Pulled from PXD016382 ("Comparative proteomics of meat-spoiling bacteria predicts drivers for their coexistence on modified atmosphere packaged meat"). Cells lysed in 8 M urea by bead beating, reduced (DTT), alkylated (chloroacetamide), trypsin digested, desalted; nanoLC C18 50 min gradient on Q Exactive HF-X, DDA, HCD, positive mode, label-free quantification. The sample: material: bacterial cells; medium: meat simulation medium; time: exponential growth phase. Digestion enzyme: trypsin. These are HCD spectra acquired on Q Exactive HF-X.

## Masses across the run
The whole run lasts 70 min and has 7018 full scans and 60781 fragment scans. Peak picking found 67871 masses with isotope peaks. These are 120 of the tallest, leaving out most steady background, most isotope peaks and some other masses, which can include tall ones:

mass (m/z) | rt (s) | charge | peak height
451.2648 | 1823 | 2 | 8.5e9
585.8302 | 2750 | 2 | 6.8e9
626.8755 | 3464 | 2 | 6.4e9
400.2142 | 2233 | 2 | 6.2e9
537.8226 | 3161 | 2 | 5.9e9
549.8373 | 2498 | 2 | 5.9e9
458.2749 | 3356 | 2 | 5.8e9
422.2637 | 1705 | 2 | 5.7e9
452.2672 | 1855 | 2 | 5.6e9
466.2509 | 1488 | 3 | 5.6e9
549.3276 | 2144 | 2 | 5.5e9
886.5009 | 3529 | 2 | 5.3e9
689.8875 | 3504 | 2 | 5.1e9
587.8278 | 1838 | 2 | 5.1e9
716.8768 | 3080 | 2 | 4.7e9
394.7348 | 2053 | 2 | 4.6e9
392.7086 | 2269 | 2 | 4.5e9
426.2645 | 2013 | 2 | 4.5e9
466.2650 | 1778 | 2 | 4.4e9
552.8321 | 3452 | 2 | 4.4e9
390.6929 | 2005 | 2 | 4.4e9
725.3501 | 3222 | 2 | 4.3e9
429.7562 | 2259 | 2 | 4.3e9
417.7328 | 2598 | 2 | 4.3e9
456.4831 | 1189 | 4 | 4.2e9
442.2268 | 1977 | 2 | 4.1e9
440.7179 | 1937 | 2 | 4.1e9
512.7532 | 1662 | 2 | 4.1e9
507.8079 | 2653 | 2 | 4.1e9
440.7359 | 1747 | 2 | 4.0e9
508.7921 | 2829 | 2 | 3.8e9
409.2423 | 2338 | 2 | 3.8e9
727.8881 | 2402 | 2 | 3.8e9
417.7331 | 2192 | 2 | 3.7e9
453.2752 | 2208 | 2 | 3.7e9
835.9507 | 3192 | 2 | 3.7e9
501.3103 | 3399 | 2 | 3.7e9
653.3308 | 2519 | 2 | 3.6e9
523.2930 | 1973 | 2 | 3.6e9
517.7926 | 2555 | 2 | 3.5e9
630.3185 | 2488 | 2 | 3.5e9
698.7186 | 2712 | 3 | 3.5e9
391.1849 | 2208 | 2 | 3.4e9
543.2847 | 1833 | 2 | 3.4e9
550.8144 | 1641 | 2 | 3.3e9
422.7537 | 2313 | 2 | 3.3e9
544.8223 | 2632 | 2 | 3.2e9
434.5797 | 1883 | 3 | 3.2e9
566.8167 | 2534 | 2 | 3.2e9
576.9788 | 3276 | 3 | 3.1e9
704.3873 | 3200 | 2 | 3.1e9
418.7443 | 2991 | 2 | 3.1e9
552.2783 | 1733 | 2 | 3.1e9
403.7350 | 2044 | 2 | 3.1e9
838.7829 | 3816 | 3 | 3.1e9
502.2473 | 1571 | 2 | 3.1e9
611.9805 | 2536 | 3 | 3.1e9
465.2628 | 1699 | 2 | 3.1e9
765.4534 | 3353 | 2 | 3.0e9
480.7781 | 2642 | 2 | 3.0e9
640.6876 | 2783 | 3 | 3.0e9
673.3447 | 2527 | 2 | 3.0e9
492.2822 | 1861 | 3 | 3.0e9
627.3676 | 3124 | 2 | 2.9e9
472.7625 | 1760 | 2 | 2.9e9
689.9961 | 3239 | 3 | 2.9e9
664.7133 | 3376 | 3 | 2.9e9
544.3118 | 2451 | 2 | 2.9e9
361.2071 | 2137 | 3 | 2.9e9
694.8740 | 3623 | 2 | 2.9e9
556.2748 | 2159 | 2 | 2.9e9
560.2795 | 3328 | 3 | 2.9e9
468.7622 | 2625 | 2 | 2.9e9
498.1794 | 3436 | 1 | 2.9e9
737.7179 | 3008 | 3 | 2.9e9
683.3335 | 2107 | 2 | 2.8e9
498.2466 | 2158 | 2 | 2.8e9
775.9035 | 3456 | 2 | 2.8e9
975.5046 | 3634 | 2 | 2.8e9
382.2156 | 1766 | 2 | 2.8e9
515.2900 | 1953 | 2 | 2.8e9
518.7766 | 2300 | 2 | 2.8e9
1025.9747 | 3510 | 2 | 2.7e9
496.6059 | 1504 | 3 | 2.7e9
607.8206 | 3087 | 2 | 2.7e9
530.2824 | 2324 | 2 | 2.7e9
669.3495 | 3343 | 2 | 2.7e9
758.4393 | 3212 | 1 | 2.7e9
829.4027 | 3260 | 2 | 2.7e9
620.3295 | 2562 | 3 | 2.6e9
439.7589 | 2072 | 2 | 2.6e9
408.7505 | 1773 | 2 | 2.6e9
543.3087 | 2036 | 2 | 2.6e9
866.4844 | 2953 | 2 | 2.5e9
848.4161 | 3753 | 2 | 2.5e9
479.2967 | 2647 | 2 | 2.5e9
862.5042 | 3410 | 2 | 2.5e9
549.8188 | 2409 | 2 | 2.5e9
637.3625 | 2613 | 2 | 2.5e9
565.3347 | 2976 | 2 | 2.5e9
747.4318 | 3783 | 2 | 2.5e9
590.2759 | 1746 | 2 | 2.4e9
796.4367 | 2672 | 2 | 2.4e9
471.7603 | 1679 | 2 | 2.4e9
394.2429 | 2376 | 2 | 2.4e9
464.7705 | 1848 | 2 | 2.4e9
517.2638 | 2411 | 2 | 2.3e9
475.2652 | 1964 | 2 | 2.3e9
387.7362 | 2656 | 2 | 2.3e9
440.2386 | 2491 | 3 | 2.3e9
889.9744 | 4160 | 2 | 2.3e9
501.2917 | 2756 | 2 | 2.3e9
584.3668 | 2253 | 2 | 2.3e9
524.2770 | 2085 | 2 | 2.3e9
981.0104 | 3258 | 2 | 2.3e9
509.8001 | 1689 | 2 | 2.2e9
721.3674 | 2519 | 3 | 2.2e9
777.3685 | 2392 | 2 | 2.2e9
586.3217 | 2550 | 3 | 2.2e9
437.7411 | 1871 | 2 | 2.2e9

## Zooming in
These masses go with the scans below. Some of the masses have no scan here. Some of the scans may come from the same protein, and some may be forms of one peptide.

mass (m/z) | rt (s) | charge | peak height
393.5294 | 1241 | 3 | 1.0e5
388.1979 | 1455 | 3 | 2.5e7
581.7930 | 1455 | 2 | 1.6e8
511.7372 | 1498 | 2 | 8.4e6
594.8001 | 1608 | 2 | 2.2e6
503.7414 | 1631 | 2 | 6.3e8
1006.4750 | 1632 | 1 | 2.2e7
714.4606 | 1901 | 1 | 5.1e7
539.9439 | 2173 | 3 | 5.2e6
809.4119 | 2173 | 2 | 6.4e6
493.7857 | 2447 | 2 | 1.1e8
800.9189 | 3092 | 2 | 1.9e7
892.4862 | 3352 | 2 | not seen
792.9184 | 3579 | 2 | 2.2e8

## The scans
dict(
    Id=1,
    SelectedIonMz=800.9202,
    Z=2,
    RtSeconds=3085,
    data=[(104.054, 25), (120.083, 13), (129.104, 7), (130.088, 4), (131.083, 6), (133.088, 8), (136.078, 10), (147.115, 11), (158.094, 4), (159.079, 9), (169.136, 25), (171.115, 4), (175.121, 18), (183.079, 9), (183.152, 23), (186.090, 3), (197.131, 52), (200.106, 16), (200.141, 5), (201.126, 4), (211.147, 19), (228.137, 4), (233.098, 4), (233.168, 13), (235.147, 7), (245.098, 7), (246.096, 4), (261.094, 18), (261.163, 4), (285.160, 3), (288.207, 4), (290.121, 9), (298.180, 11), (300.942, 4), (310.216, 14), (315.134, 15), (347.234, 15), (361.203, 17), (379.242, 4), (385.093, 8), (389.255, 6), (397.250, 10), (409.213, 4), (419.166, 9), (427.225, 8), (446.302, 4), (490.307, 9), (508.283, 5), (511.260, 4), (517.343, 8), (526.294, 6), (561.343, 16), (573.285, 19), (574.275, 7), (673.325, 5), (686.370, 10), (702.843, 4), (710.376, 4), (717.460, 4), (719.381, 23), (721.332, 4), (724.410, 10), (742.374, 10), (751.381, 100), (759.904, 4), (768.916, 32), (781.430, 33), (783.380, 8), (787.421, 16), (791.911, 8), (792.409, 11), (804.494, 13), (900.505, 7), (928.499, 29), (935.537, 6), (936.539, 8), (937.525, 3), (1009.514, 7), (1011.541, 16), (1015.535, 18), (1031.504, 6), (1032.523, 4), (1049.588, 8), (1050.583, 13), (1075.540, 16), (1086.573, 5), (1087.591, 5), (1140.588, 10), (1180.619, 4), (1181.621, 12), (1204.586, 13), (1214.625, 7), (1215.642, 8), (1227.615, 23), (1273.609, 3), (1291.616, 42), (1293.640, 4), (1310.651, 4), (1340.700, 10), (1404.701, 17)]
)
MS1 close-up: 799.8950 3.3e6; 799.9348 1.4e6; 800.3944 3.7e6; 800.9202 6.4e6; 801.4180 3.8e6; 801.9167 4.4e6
Marked peaks: 751.381 (y13 2+); 197.131 (b2); 1291.616 (y11); 781.430 (y7); 768.916 (precursor-CH4SO 2+); 928.499 (y8); 169.136 (a2); 104.054 (imm(M)); 183.152 (PL-CO internal); 719.381 (y13-CH4SO 2+); 1227.615 (y11-CH4SO); 211.147 (PL internal); 175.121 (y1); 1404.701 (y12); 1011.541 (y9-CH4SO); 561.343 (y5); 1075.540 (y9); 310.216 (b3); 1204.586 (y10); 120.083 (imm(F)); 298.180 (PLS internal); 792.409 (precursor-NH3 2+); 742.374 (y13-H2O 2+); 1340.700 (y12-CH4SO); 724.410 (y6); 136.078 (imm(Y)); 397.250 (b4); 1140.588 (y10-CH4SO); 490.307 (y4); 427.225 (PLSE internal); 791.911 (precursor-H2O 2+); 389.255 (y3); 526.294 (b5); 673.325 (b6); 508.283 (b5-H2O); 288.207 (y2); 379.242 (b4-H2O); 201.126 (LS internal); 158.094 (y1-NH3); 721.332 (PLSEM[+15.9949]F internal); 1273.609 (y11-H2O)
Peptide matches:
  VPLSEM[+15.9949]FGYATTLR: confident
Protein: Elongation factor G (fusA, A0AB35FZQ1)
Likely interfering peptide: SAMEMNMSTVAVTVK, charge 2, m/z 799.89; its peaks: 147.115 (y1); 159.079 (b2); 290.121 (b3); 347.234 (y3); 419.166 (b4); 446.302 (y4); 517.343 (y5); 717.460 (y7); 804.494 (y8); 935.537 (y9); 1180.619 (y11)

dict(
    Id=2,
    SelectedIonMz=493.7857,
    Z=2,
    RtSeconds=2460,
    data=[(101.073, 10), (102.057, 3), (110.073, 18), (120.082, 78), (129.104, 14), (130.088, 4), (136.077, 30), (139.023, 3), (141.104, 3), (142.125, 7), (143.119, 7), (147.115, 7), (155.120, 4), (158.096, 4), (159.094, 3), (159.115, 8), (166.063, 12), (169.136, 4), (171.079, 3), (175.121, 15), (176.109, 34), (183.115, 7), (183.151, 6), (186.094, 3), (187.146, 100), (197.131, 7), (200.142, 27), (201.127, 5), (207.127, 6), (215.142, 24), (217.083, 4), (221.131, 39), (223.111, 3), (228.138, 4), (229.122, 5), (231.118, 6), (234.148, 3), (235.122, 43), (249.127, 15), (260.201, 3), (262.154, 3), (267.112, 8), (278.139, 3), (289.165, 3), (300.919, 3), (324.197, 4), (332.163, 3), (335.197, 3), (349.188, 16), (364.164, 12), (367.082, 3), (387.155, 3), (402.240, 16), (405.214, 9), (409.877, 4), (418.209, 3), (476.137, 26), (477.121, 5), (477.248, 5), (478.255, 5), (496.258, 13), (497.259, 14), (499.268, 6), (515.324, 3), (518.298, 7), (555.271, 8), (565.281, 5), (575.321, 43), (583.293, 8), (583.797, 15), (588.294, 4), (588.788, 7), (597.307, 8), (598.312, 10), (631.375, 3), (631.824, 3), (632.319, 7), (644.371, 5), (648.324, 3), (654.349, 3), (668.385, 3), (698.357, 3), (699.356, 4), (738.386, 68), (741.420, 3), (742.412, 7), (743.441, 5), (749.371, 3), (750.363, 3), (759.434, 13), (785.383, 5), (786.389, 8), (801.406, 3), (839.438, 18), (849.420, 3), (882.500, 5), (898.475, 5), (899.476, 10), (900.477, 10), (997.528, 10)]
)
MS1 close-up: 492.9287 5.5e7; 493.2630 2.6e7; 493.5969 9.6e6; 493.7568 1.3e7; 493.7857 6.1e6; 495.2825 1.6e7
Marked peaks: 200.142 (a2); 129.104 (y1-H2O); 759.434 (y6); 101.073 (imm(Q)); 147.115 (y1); 742.412 (y6-NH3); 228.138 (b2); 130.088 (y1-NH3); 102.057 (imm(E)); 260.201 (y2); 741.420 (y6-H2O); 631.375 (y5)
Peptide matches:
  NIQEEIIK: fairly confident
Protein: Elongation factor G (fusA, A0AB35FZQ1)
Likely interfering peptide: TIPHEISTTFSSR, charge 3, m/z 492.59; its peaks: 175.121 (y1); 215.142 (b2); 262.154 (y2); 349.188 (y3); 496.258 (y4); 597.307 (y5); 698.357 (y6); 898.475 (y8)

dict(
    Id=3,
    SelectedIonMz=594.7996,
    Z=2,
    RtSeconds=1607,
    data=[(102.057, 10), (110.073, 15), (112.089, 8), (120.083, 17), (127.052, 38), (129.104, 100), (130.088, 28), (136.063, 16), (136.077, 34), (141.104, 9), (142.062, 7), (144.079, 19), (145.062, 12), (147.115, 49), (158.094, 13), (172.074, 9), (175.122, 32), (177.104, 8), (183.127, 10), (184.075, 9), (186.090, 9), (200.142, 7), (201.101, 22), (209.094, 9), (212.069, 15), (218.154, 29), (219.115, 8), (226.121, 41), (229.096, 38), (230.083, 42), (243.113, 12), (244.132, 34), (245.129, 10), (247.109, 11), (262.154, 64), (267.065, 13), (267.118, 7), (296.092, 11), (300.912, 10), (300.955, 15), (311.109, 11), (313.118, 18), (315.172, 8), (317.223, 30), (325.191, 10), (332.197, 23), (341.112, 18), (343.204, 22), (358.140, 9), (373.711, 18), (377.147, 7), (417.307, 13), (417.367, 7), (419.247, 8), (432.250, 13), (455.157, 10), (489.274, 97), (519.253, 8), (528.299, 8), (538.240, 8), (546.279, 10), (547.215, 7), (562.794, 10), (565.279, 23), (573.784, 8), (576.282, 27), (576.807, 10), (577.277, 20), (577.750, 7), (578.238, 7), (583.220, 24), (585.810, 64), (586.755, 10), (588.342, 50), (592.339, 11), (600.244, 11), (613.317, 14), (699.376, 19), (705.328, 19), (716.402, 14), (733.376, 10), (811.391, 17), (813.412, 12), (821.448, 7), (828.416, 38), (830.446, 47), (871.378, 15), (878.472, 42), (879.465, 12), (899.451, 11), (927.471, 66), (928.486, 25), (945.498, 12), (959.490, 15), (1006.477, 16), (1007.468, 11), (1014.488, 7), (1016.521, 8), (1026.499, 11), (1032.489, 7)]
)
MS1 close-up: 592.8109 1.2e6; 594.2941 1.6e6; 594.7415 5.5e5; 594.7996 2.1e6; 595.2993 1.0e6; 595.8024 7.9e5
Marked peaks: 262.154 (y2); 175.122 (y1); 576.282 (y5); 705.328 (y6); 1006.477 (y9); 613.317 (b5); 158.094 (y1-NH3); 102.057 (imm(E)); 183.127 (b1); 245.129 (y2-NH3); 112.089 (imm(R-NH3)); 1014.488 (b9)
Peptide matches:
  [+26.0157]-RGMIEGQESR: tentative
Protein: Elongation factor G (fusA, A0AB35FZQ1), if the peptide is right

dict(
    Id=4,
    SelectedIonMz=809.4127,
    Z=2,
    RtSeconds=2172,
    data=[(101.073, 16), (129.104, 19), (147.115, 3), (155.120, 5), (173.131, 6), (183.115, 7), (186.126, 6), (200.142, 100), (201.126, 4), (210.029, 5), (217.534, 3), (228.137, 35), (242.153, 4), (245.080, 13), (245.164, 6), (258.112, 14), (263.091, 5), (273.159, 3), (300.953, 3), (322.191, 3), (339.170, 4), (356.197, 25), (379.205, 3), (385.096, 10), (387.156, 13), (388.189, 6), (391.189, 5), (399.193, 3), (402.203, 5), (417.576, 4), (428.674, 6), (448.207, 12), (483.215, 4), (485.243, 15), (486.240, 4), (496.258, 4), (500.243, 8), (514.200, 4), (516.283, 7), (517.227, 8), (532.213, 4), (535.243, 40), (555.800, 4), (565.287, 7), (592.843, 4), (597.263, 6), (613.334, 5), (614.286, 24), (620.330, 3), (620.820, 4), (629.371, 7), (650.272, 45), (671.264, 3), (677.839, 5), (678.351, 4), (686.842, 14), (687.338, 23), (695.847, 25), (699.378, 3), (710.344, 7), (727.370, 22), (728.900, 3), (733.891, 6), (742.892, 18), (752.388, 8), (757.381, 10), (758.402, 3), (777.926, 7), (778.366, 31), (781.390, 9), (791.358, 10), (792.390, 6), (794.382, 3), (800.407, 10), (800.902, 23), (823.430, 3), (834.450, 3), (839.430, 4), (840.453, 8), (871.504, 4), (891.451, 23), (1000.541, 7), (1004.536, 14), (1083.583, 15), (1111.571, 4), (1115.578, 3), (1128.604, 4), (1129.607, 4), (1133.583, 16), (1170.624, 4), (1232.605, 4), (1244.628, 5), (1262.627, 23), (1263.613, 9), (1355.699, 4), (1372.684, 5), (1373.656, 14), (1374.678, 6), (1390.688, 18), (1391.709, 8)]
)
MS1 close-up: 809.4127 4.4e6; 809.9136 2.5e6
Relative to scan 2, the neutral mass is about 631.25 Da heavier. Shared peaks include that scan's b2. Moved by the same mass: that scan's y1 to 778.366 (y7 here), y2 to 891.451 (y8 here), y5 to 1262.627 (y11 here), y6 to 1390.688 (y12 here).
Marked peaks: 200.142 (a2); 650.272 (y6); 535.243 (y5); 228.137 (b2); 778.366 (y7); 356.197 (b3); 695.847 (y12 2+); 614.286 (b5); 891.451 (y8); 1262.627 (y11); 687.338 (y12-NH3 2+); 800.902 (precursor-NH3 2+); 727.370 (b6); 742.892 (b13 2+); 1390.688 (y12); 101.073 (imm(Q)); 1133.583 (y10); 1083.583 (b9); 485.243 (b4); 1004.536 (y9); 1373.656 (y12-NH3); 258.112 (QE internal); 686.842 (y12-H2O 2+); 245.080 (y2-H2O); 387.156 (QEE internal); 448.207 (y4); 800.407 (precursor-H2O 2+); 500.243 (IQEE internal); 517.227 (y5-H2O); 752.388 (y13 2+); 840.453 (b7); 710.344 (b6-NH3); 186.126 (GK internal); 733.891 (b13-H2O 2+); 597.263 (b5-NH3); 388.189 (KN[+0.9840]SG internal); 263.091 (y2); 1372.684 (y12-H2O); 391.189 (y3); 1244.628 (y11-H2O); 402.203 (SGKE internal); 242.153 (IQ internal); 339.170 (b3-NH3); 1170.624 (b10); 1115.578 (y10-H2O); 699.378 (a6); 273.159 (SGK internal); 823.430 (b7-NH3)
Peptide matches:
  NIQEEIIKN[+0.9840]SGKED: confident
Protein: Elongation factor G (fusA, A0AB35FZQ1)

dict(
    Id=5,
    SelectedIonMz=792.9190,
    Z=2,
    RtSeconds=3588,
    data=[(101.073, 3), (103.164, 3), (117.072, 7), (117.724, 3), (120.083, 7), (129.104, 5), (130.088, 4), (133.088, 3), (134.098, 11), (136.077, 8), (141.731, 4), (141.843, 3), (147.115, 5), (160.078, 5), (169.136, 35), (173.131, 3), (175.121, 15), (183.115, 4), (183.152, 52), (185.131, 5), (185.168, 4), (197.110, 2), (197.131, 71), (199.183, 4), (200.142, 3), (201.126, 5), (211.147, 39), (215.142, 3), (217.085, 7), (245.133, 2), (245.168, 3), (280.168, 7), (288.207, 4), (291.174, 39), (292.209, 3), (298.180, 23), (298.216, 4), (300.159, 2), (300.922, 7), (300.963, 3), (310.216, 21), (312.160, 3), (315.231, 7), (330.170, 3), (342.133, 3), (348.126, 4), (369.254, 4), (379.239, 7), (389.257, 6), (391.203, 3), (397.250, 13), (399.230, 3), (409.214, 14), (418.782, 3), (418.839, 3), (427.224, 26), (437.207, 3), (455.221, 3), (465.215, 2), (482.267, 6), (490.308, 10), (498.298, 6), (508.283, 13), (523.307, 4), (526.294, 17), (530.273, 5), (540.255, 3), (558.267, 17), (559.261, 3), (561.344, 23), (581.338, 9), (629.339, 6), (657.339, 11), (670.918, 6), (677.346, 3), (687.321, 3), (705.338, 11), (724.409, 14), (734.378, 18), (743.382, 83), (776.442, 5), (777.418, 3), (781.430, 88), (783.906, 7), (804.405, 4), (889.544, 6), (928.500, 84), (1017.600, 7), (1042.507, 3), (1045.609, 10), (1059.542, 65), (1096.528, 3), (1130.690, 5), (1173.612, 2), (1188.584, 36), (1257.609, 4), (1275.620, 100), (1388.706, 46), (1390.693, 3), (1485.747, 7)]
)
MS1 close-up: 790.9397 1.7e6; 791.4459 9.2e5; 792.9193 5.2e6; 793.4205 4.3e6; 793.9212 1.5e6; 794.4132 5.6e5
Against scan 1, this peptide measures about 16.00 Da lighter. Recurring here: scan 1's y1, y2, y3, y4, y5, y6, y7 and y8. Moved by the same mass, divided by the ion's charge: scan 1's y9 to 1059.542, y10 to 1188.584, y11 to 1275.620, y12 to 1388.706, y13 2+ to 743.382.
Marked peaks: 1275.620 (y11); 781.430 (y7); 928.500 (y8); 743.382 (y13 2+); 197.131 (b2); 1059.542 (y9); 183.152 (PL-CO internal); 1388.706 (y12); 211.147 (PL internal); 1188.584 (y10); 169.136 (a2); 427.224 (PLSE internal); 561.344 (y5); 298.180 (PLS internal); 310.216 (b3); 734.378 (y13-H2O 2+); 526.294 (b5); 558.267 (PLSEM internal); 175.121 (y1); 724.409 (y6); 508.283 (b5-H2O); 397.250 (b4); 657.339 (b6); 705.338 (PLSEMF internal); 490.308 (y4); 136.077 (imm(Y)); 783.906 (precursor-H2O 2+); 280.168 (PLS-H2O internal); 120.083 (imm(F)); 217.085 (SE internal); 379.239 (b4-H2O); 1485.747 (y13); 498.298 (a5); 629.339 (a6); 389.257 (y3); 530.273 (y9 2+); 201.126 (LS internal); 288.207 (y2); 348.126 (SEM internal); 1257.609 (y11-H2O); 804.405 (b7); 183.115 (LS-H2O internal); 369.254 (a4); 330.170 (LSE internal); 1042.507 (y9-NH3); 312.160 (LSE-H2O internal); 437.207 (YATT internal); 215.142 (TL internal); 292.209 (b3-H2O); 173.131 (LS-CO internal)
Peptide matches:
  VPLSEMFGYATTLR: confident
Protein: Elongation factor G (fusA, A0AB35FZQ1)
Likely interfering peptide: EDPILQITQTVSLK, charge 2, m/z 792.96; its peaks: 147.115 (y1); 342.133 (b3); 455.221 (b4); 889.544 (y8); 1017.600 (y9); 1130.690 (y10)

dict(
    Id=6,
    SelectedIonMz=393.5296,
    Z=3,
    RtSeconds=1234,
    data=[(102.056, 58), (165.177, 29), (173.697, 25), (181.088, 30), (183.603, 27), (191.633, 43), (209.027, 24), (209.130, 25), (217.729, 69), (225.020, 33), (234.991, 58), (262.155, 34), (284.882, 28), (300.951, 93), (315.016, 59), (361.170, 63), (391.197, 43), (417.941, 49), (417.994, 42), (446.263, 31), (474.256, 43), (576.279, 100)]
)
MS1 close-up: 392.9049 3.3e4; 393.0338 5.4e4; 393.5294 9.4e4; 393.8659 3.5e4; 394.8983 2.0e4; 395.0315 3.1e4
Marked peaks: 576.279 (y5); 361.170 (b3); 102.056 (imm(E)); 474.256 (b4); 391.197 (y3); 262.155 (y2); 446.263 (a4); 181.088 (b3 2+)
Peptide matches:
  RGM[+15.9949]IEGQESR: confident
Protein: Elongation factor G (fusA, A0AB35FZQ1)

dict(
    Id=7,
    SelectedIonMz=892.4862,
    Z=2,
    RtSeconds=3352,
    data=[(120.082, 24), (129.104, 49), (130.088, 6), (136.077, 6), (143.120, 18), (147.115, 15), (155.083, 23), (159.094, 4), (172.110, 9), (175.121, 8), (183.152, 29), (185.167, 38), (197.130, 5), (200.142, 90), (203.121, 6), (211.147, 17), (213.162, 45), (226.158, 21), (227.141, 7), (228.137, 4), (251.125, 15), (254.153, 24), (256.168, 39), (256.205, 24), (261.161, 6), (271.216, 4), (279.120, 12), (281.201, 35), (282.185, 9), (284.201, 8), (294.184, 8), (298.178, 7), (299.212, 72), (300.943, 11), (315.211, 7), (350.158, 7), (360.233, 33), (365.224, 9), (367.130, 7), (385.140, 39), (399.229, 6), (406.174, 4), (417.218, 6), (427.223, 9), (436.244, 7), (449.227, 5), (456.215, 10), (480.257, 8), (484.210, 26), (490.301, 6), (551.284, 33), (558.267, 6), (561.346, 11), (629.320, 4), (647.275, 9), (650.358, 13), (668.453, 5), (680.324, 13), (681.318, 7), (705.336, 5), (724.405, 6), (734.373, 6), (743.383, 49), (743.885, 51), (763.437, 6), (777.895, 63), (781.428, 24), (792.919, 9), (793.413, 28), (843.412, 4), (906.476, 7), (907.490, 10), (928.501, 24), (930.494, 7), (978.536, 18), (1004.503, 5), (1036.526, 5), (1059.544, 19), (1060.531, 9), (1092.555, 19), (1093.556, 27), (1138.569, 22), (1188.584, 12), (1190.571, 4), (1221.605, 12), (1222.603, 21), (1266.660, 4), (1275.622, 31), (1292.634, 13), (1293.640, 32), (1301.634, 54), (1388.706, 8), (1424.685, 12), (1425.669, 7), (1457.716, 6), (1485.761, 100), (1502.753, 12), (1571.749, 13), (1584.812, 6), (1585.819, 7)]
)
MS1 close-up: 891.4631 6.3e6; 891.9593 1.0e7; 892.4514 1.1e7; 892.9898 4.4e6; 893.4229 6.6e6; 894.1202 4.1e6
Compared with scan 5, this peptide measures about 199.13 Da heavier. The peaks in common include scan 5's y7, y8, y9, y10, y11, y12, y13 and y13 2+.
Marked peaks: 1485.761 (y13); 200.142 (b2); 299.212 (b3); 743.885 (y13 2+ isotope); 743.383 (y13 2+); 281.201 (b3-H2O); 1275.622 (y11); 928.501 (y8); 781.428 (y7); 120.082 (imm(F)); 1059.544 (y9); 1188.584 (y10); 561.346 (y5); 282.185 (b3-NH3); 427.223 (PLSE internal); 792.919 (y14 2+); 1388.706 (y12); 175.121 (y1); 298.178 (PLS internal); 724.405 (y6); 734.373 (y13-H2O 2+); 490.301 (y4); 136.077 (imm(Y)); 558.267 (PLSEM internal); 705.336 (PLSEMF internal); 271.216 (a3)
Peptide matches:
  AKVPLSEMFGYATTLR: confident
Protein: Elongation factor G (fusA, A0AB35FZQ1)
Likely interfering peptide: VIFMAEGEILEDSTTK, charge 2, m/z 891.96; its peaks: 147.115 (y1); 213.162 (b2); 360.233 (b3); 436.244 (y4); 680.324 (y6); 1092.555 (y10); 1221.605 (y11); 1292.634 (y12)

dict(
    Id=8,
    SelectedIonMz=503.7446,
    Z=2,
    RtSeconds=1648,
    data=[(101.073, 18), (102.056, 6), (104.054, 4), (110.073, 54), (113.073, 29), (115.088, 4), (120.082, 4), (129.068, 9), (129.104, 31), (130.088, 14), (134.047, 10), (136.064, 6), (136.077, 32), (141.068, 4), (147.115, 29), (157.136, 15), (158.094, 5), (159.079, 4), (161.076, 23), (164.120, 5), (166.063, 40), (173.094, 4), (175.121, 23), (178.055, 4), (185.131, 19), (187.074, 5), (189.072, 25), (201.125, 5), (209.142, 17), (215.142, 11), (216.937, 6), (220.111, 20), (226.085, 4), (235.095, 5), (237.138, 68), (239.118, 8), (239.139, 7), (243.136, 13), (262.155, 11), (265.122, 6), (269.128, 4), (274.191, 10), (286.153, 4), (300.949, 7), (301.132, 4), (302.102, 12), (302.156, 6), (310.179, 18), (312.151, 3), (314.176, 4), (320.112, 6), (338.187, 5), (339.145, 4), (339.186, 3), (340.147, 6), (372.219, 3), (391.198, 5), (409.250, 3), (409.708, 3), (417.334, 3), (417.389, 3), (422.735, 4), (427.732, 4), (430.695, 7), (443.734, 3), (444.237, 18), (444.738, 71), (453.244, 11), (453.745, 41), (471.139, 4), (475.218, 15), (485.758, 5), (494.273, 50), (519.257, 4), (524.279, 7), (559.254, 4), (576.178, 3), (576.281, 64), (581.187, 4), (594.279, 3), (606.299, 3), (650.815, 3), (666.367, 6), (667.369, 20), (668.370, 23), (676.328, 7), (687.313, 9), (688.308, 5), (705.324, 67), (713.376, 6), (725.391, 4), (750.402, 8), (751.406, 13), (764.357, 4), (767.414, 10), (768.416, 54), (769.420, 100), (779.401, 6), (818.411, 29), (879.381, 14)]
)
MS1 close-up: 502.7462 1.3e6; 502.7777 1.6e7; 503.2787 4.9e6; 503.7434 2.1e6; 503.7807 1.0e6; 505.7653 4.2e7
Compared with scan 6, the neutral mass is about 172.09 Da lighter. The peaks in common include scan 6's y2, y3 and y5. Shifted by that mass: scan 6's b3 to 189.072 (b2 here), b4 to 302.156 (b3 here).
Marked peaks: 705.324 (y6); 576.281 (y5); 818.411 (y7); 189.072 (b2); 175.121 (y1); 161.076 (a2); 101.073 (imm(Q)); 262.155 (y2); 687.313 (y6-H2O); 302.156 (b3); 102.056 (imm(E)); 158.094 (y1-NH3); 391.198 (y3); 519.257 (y4); 104.054 (imm(M)); 559.254 (y5-NH3); 409.708 (y7 2+)
Peptide matches:
  GMIEGQESR: fairly confident
Protein: Elongation factor G (fusA, A0AB35FZQ1)

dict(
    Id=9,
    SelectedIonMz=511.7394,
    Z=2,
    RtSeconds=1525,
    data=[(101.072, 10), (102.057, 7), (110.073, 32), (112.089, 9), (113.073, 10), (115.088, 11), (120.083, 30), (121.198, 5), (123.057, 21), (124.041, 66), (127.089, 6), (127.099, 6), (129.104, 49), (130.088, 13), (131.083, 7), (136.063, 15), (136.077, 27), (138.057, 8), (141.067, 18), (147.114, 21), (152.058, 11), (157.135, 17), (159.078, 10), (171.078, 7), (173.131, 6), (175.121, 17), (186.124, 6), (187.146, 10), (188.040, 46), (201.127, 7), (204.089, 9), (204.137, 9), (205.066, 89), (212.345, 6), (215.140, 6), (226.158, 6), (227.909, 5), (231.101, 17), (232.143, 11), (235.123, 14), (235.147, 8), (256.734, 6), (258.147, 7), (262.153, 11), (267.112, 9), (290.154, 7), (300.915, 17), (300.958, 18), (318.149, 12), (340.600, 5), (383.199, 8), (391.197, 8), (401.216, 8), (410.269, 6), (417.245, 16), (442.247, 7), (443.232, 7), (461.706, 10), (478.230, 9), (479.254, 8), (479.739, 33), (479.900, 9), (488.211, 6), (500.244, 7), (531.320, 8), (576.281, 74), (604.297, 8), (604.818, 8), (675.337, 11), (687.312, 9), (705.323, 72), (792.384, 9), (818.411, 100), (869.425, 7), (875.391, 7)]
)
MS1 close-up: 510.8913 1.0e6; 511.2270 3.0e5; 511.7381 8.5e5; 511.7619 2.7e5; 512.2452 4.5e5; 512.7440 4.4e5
Against scan 8, this peptide measures about 15.99 Da heavier. The peaks in common include scan 8's y1, y2, y3, y5, y6 and y7. Moved by the same mass: that scan's b2 to 205.066, b3 to 318.149.
Marked peaks: 818.411 (y7); 205.066 (b2); 576.281 (y5); 705.323 (y6); 479.739 (precursor-CH4SO 2+); 141.067 (b2-CH4SO); 175.121 (y1); 318.149 (b3); 262.153 (y2); 101.072 (imm(Q)); 687.312 (y6-H2O); 112.089 (imm(R-NH3)); 383.199 (b4-CH4SO); 391.197 (y3); 102.057 (imm(E)); 290.154 (a3)
Peptide matches:
  GM[+15.9949]IEGQESR: confident
Protein: Elongation factor G (fusA, A0AB35FZQ1)

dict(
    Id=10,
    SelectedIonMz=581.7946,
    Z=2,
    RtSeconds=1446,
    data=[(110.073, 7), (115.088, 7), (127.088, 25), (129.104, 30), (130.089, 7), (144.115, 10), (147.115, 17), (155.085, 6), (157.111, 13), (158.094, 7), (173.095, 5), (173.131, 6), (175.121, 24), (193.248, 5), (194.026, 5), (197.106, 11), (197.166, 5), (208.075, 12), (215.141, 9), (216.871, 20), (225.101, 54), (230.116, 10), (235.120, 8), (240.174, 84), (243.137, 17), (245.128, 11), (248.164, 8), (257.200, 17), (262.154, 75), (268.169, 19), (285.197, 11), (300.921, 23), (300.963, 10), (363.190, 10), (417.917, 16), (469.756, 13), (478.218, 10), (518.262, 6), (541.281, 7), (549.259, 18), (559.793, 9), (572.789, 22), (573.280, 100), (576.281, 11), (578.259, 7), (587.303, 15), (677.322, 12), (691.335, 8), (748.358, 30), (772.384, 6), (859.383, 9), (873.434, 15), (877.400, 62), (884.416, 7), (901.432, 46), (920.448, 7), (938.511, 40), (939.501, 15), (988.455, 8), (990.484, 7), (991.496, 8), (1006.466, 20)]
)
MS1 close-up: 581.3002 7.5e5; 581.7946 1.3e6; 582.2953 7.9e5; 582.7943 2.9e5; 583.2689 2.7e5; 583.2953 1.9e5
Relative to scan 8, this peptide measures about 156.10 Da heavier. Shared peaks include scan 8's y1, y2 and y5.
Marked peaks: 573.280 (precursor-NH3 2+); 262.154 (y2); 901.432 (b8); 175.121 (y1); 572.789 (precursor-H2O 2+); 1006.466 (y9); 873.434 (a8); 587.303 (b5); 157.111 (y1-H2O); 576.281 (y5); 197.106 (b2-NH3); 245.128 (y2-NH3); 988.455 (b9); 158.094 (y1-NH3); 884.416 (b8-NH3); 772.384 (b7)
Peptide matches:
  RGMIEGQESR: confident
Protein: Elongation factor G (fusA, A0AB35FZQ1)

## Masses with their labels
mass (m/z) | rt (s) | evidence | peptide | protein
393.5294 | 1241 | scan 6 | RGM[+15.9949]IEGQESR | fusA
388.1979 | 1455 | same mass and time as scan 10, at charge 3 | RGMIEGQESR | fusA
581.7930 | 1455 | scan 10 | RGMIEGQESR | fusA
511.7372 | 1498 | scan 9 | GM[+15.9949]IEGQESR | fusA
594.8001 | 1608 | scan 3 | [+26.0157]-RGMIEGQESR (only a guess) | fusA, if the peptide is right
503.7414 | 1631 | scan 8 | GMIEGQESR | fusA
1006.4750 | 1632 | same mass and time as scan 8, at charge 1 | GMIEGQESR | fusA
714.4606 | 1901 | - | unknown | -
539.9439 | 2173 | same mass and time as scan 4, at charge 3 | NIQEEIIKN[+0.9840]SGKED | fusA
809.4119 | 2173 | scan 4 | NIQEEIIKN[+0.9840]SGKED | fusA
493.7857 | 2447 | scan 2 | NIQEEIIK | fusA
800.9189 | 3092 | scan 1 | VPLSEM[+15.9949]FGYATTLR | fusA
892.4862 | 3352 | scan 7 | AKVPLSEMFGYATTLR | fusA
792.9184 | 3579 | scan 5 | VPLSEMFGYATTLR | fusA

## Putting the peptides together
- Scans 1, 2, 4, 5, 6, 7, 8, 9 and 10: 6 peptides of Elongation factor G (fusA, A0AB35FZQ1). These scans cover residues 636-645, 653-668 and 690-703 of its 703 residues. Scan 3 may belong here too.